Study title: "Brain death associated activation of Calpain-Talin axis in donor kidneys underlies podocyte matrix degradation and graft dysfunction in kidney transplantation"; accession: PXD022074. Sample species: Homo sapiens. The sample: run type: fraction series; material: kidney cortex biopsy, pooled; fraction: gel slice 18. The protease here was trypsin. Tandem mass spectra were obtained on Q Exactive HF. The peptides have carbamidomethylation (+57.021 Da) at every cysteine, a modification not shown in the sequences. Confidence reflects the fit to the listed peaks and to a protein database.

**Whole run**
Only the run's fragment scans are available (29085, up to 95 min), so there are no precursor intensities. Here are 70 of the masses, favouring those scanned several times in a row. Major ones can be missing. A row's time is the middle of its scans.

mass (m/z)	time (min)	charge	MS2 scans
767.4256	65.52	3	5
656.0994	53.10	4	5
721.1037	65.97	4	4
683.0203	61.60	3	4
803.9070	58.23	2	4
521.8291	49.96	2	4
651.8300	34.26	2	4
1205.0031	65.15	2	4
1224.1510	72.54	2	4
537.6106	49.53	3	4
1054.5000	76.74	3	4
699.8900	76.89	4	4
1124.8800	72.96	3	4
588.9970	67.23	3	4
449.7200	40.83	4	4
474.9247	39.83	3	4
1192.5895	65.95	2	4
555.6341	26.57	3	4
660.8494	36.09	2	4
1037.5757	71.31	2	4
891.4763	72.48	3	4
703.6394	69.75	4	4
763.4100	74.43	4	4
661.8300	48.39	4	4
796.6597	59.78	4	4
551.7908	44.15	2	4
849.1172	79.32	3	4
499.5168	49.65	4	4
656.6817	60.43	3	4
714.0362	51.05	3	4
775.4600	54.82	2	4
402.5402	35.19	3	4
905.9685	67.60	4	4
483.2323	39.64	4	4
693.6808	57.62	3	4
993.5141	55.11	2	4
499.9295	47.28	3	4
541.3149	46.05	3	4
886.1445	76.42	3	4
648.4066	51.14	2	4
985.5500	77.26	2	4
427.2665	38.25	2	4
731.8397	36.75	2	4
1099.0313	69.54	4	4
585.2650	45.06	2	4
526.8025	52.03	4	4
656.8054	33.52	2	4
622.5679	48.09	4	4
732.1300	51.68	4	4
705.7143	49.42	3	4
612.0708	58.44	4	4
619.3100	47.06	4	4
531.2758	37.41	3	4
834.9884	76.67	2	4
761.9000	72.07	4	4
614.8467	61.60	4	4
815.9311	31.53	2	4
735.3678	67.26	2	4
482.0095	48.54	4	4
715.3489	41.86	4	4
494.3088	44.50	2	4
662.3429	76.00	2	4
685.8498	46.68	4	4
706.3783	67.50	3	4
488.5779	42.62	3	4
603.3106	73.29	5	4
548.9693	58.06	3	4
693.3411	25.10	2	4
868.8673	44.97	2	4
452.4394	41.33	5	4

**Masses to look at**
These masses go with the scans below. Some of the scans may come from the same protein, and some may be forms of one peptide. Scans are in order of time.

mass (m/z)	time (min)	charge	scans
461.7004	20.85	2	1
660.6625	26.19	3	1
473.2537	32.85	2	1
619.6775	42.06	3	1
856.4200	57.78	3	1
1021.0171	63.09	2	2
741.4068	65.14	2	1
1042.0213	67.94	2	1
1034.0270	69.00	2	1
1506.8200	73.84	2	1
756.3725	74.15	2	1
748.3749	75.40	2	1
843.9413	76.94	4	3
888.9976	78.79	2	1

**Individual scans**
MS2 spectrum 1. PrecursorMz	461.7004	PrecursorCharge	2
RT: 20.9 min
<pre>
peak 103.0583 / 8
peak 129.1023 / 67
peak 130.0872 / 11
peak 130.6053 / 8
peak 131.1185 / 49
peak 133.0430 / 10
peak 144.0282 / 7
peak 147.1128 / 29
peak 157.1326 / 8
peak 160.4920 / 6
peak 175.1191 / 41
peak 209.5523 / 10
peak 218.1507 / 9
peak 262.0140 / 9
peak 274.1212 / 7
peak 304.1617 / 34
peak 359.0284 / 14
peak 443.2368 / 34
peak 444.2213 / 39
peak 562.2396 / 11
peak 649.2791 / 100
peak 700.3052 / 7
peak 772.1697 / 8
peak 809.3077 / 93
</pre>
Match: ICSEEER (99%)
Annotation:
- 133.04: immonium C(cam)
- 175.12: y1
- 274.12: b2
- 304.16: y2
- 562.24: y4
- 649.28: y5
- 809.31: y6

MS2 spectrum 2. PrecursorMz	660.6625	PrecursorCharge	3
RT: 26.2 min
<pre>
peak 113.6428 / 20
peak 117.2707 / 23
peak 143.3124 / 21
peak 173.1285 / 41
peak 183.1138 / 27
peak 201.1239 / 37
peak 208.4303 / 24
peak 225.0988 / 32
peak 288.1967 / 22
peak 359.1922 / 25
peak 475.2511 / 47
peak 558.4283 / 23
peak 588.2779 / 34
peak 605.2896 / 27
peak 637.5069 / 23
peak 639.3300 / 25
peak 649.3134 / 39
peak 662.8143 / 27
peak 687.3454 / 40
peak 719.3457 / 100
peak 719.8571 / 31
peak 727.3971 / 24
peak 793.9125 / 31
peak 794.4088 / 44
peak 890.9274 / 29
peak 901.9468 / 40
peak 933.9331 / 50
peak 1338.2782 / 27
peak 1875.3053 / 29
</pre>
Match: LSENVIDRM[+15.9949]KESSPSGSK (90%)
Annotation:
- 173.13: a2
- 183.11: b2-H2O
- 201.12: b2
- 475.25: y5
- 605.29: y11 2+
- 639.33: b6-NH3
- 649.31: y7
- 662.81: y12 2+
- 719.35: y13 2+
- 901.95: y17-CH4SO 2+
- 933.93: y17 2+

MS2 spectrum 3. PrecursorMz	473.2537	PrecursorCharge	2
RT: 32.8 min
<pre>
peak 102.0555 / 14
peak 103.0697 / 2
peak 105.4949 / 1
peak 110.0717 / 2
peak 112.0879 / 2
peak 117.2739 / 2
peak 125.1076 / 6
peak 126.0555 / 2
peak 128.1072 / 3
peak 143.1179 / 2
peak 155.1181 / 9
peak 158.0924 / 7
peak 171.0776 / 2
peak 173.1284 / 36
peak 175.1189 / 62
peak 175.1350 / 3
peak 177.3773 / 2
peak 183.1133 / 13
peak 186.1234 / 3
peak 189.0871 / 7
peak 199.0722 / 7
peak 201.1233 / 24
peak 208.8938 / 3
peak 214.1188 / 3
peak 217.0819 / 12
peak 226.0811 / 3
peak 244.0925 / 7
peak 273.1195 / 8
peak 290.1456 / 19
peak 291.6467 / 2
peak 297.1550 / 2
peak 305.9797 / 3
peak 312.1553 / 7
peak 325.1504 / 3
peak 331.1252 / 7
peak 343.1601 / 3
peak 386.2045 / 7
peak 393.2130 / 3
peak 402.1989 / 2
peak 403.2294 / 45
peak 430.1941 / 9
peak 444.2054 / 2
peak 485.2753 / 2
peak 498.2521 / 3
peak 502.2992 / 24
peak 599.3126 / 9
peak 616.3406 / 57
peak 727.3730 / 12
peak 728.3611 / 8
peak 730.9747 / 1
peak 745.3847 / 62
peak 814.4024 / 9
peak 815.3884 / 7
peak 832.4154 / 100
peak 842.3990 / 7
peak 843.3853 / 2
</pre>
Match: LSENVIDR (99%)
Annotation:
- 102.06: immonium E
- 112.09: immonium R-NH3
- 158.09: y1-NH3
- 173.13: a2
- 175.12: y1
- 183.11: b2-H2O
- 186.12: int(NV-CO)
- 189.09: int(SE-CO)
- 199.07: int(SE-H2O)
- 201.12: b2
- 214.12: int(NV)
- 217.08: int(SE)
- 226.08: int(EN-H2O)
- 244.09: int(EN)
- 273.12: y2-NH3
- 290.15: y2
- 312.16: b3-H2O
- 325.15: int(ENV-H2O)
- 331.13: int(SEN)
- 343.16: int(ENV)
- 386.20: y3-NH3
- 403.23: y3
- 430.19: int(SENV)
- 444.21: b4
- 485.28: y4-NH3
- 502.30: y4
- 599.31: y5-NH3
- 616.34: y5
- 727.37: y6-H2O
- 728.36: y6-NH3
- 745.38: y6
- 814.40: y7-H2O
- 815.39: y7-NH3
- 832.42: y7

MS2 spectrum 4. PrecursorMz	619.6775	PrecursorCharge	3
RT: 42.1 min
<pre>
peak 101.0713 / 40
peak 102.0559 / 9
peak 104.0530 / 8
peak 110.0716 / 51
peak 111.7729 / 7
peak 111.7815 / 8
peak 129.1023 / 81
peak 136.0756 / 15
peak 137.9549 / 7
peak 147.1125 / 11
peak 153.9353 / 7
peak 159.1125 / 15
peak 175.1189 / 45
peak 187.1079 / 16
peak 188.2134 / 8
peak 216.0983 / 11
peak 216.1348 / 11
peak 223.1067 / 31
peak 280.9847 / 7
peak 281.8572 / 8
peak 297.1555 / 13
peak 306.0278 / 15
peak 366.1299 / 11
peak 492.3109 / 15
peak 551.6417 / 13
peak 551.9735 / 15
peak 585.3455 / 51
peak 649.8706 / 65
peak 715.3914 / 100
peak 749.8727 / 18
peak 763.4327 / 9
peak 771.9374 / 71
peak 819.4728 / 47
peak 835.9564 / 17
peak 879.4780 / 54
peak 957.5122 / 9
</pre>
Match: VSQLMEWTNKRPVIR (99%)
Annotation:
- 101.07: immonium Q
- 102.06: immonium E
- 104.05: immonium M
- 159.11: a2
- 175.12: y1
- 187.11: b2
- 216.10: int(SQ)
- 297.16: b3-H2O
- 492.31: y8 2+
- 585.35: y9 2+
- 649.87: y10 2+
- 715.39: y11 2+
- 771.94: y12 2+
- 835.96: y13 2+
- 879.48: y14 2+

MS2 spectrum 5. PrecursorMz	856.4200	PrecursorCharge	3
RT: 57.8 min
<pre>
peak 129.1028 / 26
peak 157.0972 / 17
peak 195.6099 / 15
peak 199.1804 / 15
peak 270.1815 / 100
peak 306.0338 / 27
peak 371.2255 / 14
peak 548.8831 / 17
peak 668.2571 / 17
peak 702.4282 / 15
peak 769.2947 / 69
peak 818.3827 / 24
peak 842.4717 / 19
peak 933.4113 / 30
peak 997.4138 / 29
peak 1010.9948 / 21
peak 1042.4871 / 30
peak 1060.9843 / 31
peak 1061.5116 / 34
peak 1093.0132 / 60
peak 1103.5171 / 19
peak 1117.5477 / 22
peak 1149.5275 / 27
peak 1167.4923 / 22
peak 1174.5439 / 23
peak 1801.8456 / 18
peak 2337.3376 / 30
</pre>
Match: GVILTSDRPGVFSAGLDLTEM[+15.9949]CGR (90%)
Annotation:
- 129.10: a2
- 157.10: b2
- 270.18: b3
- 668.26: y5
- 769.29: y6
- 818.38: y7-CH4SO
- 842.47: b8
- 933.41: y8-CH4SO
- 997.41: y8
- 1042.49: y19 2+
- 1093.01: y20 2+
- 1103.52: y10-CH4SO
- 1117.55: y21-CH4SO 2+
- 1149.53: y21 2+
- 1167.49: y10

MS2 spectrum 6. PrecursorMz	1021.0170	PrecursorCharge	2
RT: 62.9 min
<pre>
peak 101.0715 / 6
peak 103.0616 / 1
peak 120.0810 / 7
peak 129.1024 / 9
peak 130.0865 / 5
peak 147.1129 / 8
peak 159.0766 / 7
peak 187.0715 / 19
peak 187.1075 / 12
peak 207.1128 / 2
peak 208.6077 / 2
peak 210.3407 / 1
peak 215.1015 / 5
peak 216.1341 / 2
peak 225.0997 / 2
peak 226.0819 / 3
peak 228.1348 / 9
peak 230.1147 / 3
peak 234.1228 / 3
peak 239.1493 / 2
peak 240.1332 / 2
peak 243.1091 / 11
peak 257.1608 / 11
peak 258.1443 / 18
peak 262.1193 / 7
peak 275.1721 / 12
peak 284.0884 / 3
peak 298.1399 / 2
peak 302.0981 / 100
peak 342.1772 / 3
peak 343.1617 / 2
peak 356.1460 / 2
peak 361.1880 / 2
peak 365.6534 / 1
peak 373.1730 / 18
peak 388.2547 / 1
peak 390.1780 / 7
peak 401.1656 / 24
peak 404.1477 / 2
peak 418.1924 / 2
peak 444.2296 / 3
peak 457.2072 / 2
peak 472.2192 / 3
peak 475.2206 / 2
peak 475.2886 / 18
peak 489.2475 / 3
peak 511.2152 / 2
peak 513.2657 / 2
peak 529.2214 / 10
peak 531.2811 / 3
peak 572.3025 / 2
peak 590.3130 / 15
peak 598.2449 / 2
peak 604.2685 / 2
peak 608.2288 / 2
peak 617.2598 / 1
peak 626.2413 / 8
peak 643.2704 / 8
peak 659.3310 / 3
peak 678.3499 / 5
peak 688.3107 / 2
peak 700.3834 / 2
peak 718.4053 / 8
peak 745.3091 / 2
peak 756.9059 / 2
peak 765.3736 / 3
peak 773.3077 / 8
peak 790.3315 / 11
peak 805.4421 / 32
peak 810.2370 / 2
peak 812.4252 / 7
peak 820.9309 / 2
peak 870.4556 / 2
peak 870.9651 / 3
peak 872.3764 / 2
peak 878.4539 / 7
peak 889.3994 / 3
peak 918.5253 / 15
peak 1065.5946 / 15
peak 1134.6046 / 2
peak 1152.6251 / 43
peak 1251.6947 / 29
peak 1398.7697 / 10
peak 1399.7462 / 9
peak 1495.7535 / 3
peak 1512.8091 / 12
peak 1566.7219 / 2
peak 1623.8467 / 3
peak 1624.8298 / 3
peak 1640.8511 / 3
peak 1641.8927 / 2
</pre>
Match: DADVQNFVSFISKDSIQK (99%)
Annotation:
- 101.07: immonium Q
- 120.08: immonium F
- 129.10: y1-H2O
- 130.09: y1-NH3
- 147.11: y1
- 159.08: a2
- 187.07: b2
- 187.11: int(VS)
- 215.10: int(DV)
- 216.13: int(SK)
- 228.13: int(VQ)
- 234.12: int(NF-CO)
- 243.11: int(QN)
- 257.16: y2-H2O
- 258.14: y2-NH3
- 262.12: int(NF)
- 275.17: y2
- 284.09: b3-H2O
- 302.10: b3
- 342.18: int(VQN)
- 343.16: int(DVQ)
- 361.19: int(NFV)
- 373.17: a4
- 388.25: y3
- 390.18: int(QNF)
- 401.17: b4
- 418.19: int(SKDS)
- 457.21: int(DVQN)
- 475.29: y4
- 489.25: int(VQNF)
- 511.22: b5-H2O
- 529.22: b5
- 572.30: y5-H2O
- 590.31: y5
- 626.24: b6-NH3
- 643.27: b6
- 718.41: y6
- 756.91: y13 2+
- 773.31: b7-NH3
- 790.33: b7
- 805.44: y7
- 812.43: y14-NH3 2+
- 820.93: y14 2+
- 870.46: y15 2+
- 870.97: y15 2+ M+1
- 872.38: b8-NH3
- 889.40: b8
- 918.53: y8
- 1065.59: y9
- 1134.60: y10-H2O
- 1152.63: y10
- 1251.69: y11
- 1398.77: y12
- 1495.75: y13-NH3
- 1512.81: y13
- 1566.72: b14
- 1623.85: y14-NH3
- 1640.85: y14

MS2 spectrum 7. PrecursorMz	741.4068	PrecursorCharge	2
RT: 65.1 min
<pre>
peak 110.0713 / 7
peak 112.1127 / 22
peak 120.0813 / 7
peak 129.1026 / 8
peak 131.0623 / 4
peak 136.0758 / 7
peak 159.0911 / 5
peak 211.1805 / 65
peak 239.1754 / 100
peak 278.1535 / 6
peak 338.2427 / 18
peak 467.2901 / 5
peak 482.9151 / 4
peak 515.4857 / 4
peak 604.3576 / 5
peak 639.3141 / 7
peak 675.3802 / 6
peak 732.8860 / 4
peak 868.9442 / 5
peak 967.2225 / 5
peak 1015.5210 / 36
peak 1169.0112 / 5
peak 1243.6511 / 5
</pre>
Match: [+26.0157]-VLVEPDAGAGVAVMK (35%)
Annotation:
- 129.10: y1-H2O
- 211.18: a2
- 239.18: b2
- 278.15: y2
- 338.24: b3
- 467.29: b4
- 604.36: y6
- 675.38: y7
- 732.89: p-NH3 2+
- 1015.52: y11
- 1243.65: y13

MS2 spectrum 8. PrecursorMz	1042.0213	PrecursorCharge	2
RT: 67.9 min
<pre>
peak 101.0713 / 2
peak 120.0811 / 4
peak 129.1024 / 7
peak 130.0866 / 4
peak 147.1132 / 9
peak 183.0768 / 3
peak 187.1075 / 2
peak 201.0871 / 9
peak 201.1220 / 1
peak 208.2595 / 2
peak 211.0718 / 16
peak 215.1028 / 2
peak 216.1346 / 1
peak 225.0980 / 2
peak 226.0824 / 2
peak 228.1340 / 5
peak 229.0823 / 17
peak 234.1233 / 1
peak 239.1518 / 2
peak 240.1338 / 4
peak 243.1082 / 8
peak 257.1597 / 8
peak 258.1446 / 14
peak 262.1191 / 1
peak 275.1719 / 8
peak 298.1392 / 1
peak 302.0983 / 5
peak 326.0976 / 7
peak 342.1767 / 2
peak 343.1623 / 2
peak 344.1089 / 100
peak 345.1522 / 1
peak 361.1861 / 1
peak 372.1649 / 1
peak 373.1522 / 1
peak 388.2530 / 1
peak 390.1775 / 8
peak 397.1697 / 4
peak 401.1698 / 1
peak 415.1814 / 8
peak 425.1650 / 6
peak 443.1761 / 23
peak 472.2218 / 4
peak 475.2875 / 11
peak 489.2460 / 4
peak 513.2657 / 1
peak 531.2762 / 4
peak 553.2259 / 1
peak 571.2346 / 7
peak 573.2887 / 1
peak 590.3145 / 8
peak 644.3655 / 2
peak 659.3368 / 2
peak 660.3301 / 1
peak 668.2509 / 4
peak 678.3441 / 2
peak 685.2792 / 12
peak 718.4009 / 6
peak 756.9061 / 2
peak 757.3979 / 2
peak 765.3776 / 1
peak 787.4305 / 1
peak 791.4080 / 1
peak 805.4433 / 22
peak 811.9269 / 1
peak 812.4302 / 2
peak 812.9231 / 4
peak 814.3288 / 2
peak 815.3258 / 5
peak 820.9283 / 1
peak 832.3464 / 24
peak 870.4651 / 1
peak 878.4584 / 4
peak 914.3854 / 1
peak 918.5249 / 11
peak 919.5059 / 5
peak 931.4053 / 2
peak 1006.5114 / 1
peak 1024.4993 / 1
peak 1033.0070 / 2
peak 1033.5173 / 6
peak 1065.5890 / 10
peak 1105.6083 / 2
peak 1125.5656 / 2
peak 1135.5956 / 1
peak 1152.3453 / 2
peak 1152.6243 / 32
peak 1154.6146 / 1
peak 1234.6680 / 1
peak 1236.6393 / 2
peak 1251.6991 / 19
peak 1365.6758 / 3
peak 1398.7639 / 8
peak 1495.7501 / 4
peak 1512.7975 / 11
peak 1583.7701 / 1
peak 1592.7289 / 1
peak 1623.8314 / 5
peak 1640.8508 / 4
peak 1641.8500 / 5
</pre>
Relative to scan 6, this peptide measures about 42.01 Da heavier. Shared peaks include that scan's y10, y11, y12, y13, y13 2+, y14, y14 2+ and y15 2+. Moved by the same mass: that scan's b2 to 229.08, b3 to 344.11, b4 to 443.18, b5 to 571.23, b6 to 685.28.
Match: [+42.0106]-DADVQNFVSFISKDSIQK (70%)
Annotation:
- 101.07: immonium Q
- 120.08: immonium F
- 129.10: y1-H2O
- 130.09: y1-NH3
- 147.11: y1
- 187.11: int(VS)
- 201.09: a2
- 201.12: int(IS)
- 211.07: b2-H2O
- 215.10: int(DV)
- 216.13: int(SK)
- 228.13: int(VQ)
- 229.08: b2
- 234.12: int(NF-CO)
- 243.11: int(QN)
- 257.16: y2-H2O
- 258.14: y2-NH3
- 262.12: int(NF)
- 275.17: y2
- 326.10: b3-H2O
- 342.18: int(VQN)
- 343.16: int(DVQ)
- 344.11: b3
- 361.19: int(NFV)
- 388.25: y3
- 390.18: int(QNF)
- 415.18: a4
- 425.17: b4-H2O
- 443.18: b4
- 475.29: y4
- 489.25: int(VQNF)
- 553.23: b5-H2O
- 571.23: b5
- 573.29: y5-NH3
- 590.31: y5
- 668.25: b6-NH3
- 685.28: b6
- 718.40: y6
- 756.91: y13 2+
- 787.43: y7-H2O
- 805.44: y7
- 811.93: y14-H2O 2+
- 812.43: y14-NH3 2+
- 814.33: b7-H2O
- 815.33: b7-NH3
- 820.93: y14 2+
- 832.35: b7
- 870.47: y15 2+
- 914.39: b8-NH3
- 918.52: y8
- 931.41: b8
- 1033.01: p-H2O 2+
- 1033.52: p-NH3 2+
- 1065.59: y9
- 1135.60: y10-NH3
- 1152.62: y10
- 1234.67: y11-NH3
- 1251.70: y11
- 1398.76: y12
- 1512.80: y13
- 1623.83: y14-NH3
- 1640.85: y14
- 1641.85: y14 M+1

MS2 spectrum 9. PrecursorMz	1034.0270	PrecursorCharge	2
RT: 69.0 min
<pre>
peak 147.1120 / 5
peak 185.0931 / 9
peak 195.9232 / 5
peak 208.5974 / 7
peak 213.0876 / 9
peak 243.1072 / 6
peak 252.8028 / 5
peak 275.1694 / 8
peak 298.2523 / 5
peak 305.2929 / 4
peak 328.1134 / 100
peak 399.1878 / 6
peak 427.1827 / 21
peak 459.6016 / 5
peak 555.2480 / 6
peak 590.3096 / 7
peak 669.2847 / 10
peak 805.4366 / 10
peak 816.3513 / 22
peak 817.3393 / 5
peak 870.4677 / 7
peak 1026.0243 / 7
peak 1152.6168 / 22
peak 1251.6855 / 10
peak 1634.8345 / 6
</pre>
Relative to scan 6, this peptide measures about 26.02 Da heavier. Recurring here: scan 6's y1, y2, y5, y7, y10, y11 and y15 2+. Moved by the same mass: that scan's b2 to 213.09, b3 to 328.11, b4 to 427.18, b5 to 555.25, b6 to 669.28.
Match: [+26.0157]-DADVQNFVSFISKDSIQK (90%)
Annotation:
- 147.11: y1
- 185.09: a2
- 213.09: b2
- 243.11: int(QN)
- 275.17: y2
- 328.11: b3
- 399.19: a4
- 427.18: b4
- 555.25: b5
- 590.31: y5
- 669.28: b6
- 805.44: y7
- 816.35: b7
- 870.47: y15 2+
- 1152.62: y10
- 1251.69: y11

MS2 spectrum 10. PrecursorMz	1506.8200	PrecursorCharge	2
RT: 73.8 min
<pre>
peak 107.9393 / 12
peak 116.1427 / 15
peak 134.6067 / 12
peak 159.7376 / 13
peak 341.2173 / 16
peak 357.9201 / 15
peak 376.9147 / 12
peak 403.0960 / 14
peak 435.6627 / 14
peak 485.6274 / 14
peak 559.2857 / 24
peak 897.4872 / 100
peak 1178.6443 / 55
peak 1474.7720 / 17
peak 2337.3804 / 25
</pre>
Match: IINLGPVMLISEEQPAQPALPIQPEGTR selected as M+1 (55%)
Annotation:
- 341.22: b3
- 559.29: y5
- 897.49: y8
- 1178.64: y11
- 1474.77: y14

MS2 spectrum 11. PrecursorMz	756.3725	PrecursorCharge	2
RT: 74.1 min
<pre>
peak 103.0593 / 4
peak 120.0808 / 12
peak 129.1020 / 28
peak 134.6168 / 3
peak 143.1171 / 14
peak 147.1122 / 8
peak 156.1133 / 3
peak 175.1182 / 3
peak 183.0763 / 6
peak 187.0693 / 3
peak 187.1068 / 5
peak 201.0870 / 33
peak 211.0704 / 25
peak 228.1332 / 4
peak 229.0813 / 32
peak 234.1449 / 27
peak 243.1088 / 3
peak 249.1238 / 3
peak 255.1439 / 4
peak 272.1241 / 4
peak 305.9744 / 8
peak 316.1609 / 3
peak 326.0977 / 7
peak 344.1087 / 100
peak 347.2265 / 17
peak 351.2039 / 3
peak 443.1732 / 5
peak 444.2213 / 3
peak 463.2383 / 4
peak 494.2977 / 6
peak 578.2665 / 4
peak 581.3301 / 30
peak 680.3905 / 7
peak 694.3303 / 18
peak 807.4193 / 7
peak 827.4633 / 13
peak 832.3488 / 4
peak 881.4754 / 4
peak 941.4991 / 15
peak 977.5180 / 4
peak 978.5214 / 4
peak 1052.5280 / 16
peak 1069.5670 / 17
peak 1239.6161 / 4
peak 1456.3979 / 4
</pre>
Match: [+42.0106]-DADVQNFVSFISK (80%)
Annotation:
- 120.08: immonium F
- 129.10: y1-H2O
- 147.11: y1
- 187.07: int(AD)
- 187.11: int(VS)
- 201.09: a2
- 211.07: b2-H2O
- 228.13: int(VQ)
- 229.08: b2
- 234.14: y2
- 243.11: int(QN)
- 326.10: b3-H2O
- 344.11: b3
- 347.23: y3
- 443.17: b4
- 494.30: y4
- 581.33: y5
- 680.39: y6
- 827.46: y7
- 832.35: b7
- 941.50: y8
- 1052.53: y9-NH3
- 1069.57: y9

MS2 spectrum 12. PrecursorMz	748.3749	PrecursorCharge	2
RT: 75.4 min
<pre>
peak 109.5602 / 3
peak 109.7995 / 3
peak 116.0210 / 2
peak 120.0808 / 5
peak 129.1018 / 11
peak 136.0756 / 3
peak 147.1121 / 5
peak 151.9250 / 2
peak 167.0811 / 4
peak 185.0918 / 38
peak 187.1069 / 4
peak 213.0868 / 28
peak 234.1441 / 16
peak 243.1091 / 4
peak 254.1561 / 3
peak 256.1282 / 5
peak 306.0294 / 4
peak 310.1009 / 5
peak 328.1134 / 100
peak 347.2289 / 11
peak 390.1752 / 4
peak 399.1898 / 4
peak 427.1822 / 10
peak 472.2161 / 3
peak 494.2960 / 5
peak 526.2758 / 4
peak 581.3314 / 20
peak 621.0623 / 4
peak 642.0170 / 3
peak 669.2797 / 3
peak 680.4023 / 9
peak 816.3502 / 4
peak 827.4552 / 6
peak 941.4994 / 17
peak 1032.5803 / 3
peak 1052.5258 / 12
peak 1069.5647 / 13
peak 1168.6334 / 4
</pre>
Relative to scan 9, the neutral mass is about 571.30 Da lighter. Recurring here: that scan's b2, b3, b4, b6, b7 and y1.
Match: [+26.0157]-DADVQNFVSFISK (80%)
Annotation:
- 120.08: immonium F
- 129.10: y1-H2O
- 147.11: y1
- 185.09: a2
- 187.11: int(VS)
- 213.09: b2
- 234.14: y2
- 243.11: int(QN)
- 310.10: b3-H2O
- 328.11: b3
- 347.23: y3
- 390.18: int(QNF)
- 399.19: a4
- 427.18: b4
- 494.30: y4
- 526.28: y9-H2O 2+
- 581.33: y5
- 669.28: b6
- 680.40: y6
- 816.35: b7
- 827.46: y7
- 941.50: y8
- 1052.53: y9-NH3
- 1069.56: y9
- 1168.63: y10

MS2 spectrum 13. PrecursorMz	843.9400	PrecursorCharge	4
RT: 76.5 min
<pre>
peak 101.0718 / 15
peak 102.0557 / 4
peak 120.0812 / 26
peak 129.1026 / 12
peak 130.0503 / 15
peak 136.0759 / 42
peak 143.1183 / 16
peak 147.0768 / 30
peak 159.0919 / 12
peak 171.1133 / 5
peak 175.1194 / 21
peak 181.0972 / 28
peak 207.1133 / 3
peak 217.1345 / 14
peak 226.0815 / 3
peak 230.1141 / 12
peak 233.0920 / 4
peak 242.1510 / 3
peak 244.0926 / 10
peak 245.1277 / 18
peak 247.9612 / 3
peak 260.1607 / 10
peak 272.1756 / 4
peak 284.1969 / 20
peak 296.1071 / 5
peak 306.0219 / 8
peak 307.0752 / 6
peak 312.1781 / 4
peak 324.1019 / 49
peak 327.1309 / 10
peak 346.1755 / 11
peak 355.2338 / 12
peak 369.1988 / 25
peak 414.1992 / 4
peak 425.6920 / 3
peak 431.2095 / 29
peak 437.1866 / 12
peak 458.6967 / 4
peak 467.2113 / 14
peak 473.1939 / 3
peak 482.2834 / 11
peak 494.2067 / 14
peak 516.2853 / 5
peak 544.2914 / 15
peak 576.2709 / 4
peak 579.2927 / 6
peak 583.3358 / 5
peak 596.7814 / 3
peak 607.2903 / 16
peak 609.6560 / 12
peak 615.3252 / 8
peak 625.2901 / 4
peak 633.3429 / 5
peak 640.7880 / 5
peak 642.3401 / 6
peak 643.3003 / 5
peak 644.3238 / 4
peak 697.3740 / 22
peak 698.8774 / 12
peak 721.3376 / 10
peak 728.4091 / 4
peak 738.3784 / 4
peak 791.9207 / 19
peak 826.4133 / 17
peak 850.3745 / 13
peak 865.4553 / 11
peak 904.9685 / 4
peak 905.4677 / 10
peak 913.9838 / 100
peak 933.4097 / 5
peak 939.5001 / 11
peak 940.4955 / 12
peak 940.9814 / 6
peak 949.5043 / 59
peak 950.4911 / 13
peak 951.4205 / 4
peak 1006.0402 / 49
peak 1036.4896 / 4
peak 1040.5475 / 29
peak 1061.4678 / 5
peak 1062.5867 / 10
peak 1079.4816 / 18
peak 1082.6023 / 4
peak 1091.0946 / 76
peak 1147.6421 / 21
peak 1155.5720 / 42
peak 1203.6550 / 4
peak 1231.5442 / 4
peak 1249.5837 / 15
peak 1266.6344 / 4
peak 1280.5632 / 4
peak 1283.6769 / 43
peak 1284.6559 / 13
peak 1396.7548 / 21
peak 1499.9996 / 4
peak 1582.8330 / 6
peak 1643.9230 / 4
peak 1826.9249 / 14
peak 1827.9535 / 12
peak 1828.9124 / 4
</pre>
Match: YCIGLNETQLGIIAPFWLKDTLENTIGHR (99%)
Annotation:
- 101.07: immonium Q
- 102.06: immonium E
- 120.08: immonium F
- 136.08: immonium Y
- 143.12: int(IG-CO)
- 159.09: immonium W
- 171.11: int(IG)
- 175.12: y1
- 217.13: int(PF-CO)
- 226.08: int(NE-H2O)
- 230.11: int(TQ)
- 242.15: int(QL)
- 244.09: int(NE)
- 245.13: int(PF)
- 284.20: int(IGL)
- 296.11: a2
- 312.18: y2
- 324.10: b2
- 355.23: int(GIIA)
- 369.20: y3
- 414.20: int(GLNE)
- 431.21: int(PFW)
- 437.19: b3
- 482.28: y4
- 494.21: b4
- 544.29: int(PFWL)
- 579.29: a5
- 583.34: y5
- 607.29: b5
- 609.66: y15 3+
- 633.34: y16 3+
- 642.34: y11 2+
- 697.37: y6
- 698.88: y12 2+
- 721.34: b6
- 791.92: y13 2+
- 826.41: y7
- 850.37: b7
- 865.46: y14 2+
- 904.97: y15-H2O 2+
- 905.47: y15-NH3 2+
- 913.98: y15 2+
- 933.41: b8-H2O
- 939.50: y8
- 940.50: y16-H2O 2+
- 940.98: y16-NH3 2+
- 949.50: y16 2+
- 951.42: b8
- 1006.04: y17 2+
- 1040.55: y9
- 1061.47: b9-H2O
- 1062.59: y18 2+
- 1079.48: b9
- 1091.09: y19 2+
- 1147.64: y20 2+
- 1155.57: y10
- 1249.58: b11
- 1266.63: y11-NH3
- 1283.68: y11
- 1396.75: y12
- 1582.83: y13

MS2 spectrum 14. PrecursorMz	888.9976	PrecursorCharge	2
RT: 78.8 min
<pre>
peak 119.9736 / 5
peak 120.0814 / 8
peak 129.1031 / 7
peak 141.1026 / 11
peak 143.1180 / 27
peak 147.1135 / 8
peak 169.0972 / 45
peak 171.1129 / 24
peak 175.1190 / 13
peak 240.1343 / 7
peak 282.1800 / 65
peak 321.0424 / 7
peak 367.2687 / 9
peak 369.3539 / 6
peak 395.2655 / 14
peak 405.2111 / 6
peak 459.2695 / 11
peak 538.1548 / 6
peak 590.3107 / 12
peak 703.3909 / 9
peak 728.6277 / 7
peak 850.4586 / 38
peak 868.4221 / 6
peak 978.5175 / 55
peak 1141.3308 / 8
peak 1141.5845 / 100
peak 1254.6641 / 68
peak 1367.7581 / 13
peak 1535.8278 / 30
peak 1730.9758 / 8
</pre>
Match: GLAPALLYQFLMNGIR (99%)
Annotation:
- 120.08: immonium F
- 141.10: int(AP-CO)
- 143.12: a2
- 169.10: int(AP)
- 171.11: b2
- 175.12: y1
- 240.13: int(APA)
- 282.18: int(LAP)
- 395.27: int(PALL)
- 405.21: int(LYQ)
- 459.27: y4
- 590.31: y5
- 703.39: y6
- 850.46: y7
- 978.52: y8
- 1141.58: y9
- 1254.66: y10
- 1367.76: y11
- 1535.83: y13

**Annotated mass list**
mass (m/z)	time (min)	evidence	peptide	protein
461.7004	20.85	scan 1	ICSEEER	CHCHD3
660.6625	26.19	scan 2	LSENVIDRM[+15.9949]KESSPSGSK	CHCHD3
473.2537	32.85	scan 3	LSENVIDR	CHCHD3
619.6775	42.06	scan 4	VSQLMEWTNKRPVIR	MAGT1
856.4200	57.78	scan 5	GVILTSDRPGVFSAGLDLTEM[+15.9949]CGR	ECI1
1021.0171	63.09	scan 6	DADVQNFVSFISKDSIQK	ECI1
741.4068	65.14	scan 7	[+26.0157]-VLVEPDAGAGVAVMK (only a guess)	ECI1, if the peptide is right
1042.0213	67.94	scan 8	[+42.0106]-DADVQNFVSFISKDSIQK (uncertain)	ECI1, if the peptide is right
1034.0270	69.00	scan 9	[+26.0157]-DADVQNFVSFISKDSIQK	ECI1
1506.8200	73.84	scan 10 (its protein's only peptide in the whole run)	IINLGPVMLISEEQPAQPALPIQPEGTR selected as M+1 (uncertain)	PIP4P2, if the peptide is right (rests on one peptide)
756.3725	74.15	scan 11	[+42.0106]-DADVQNFVSFISK (uncertain)	ECI1, if the peptide is right
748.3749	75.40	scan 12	[+26.0157]-DADVQNFVSFISK (uncertain)	ECI1, if the peptide is right
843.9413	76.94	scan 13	YCIGLNETQLGIIAPFWLKDTLENTIGHR	ECI1
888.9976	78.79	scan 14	GLAPALLYQFLMNGIR	SLC25A35

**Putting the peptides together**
- Scans 1, 2 and 3: 3 peptides of MICOS complex subunit MIC19 (CHCHD3, Q9NX63). These scans cover residues 28-45 and 111-117 of its 227 residues.
- Scans 5, 6, 9 and 13: 3 peptides of Enoyl-CoA delta isomerase 1, mitochondrial (ECI1, P42126). These scans cover residues 93-116, 172-200 and 271-288 of its 302 residues. Scans 7, 8, 11 and 12 may belong here too.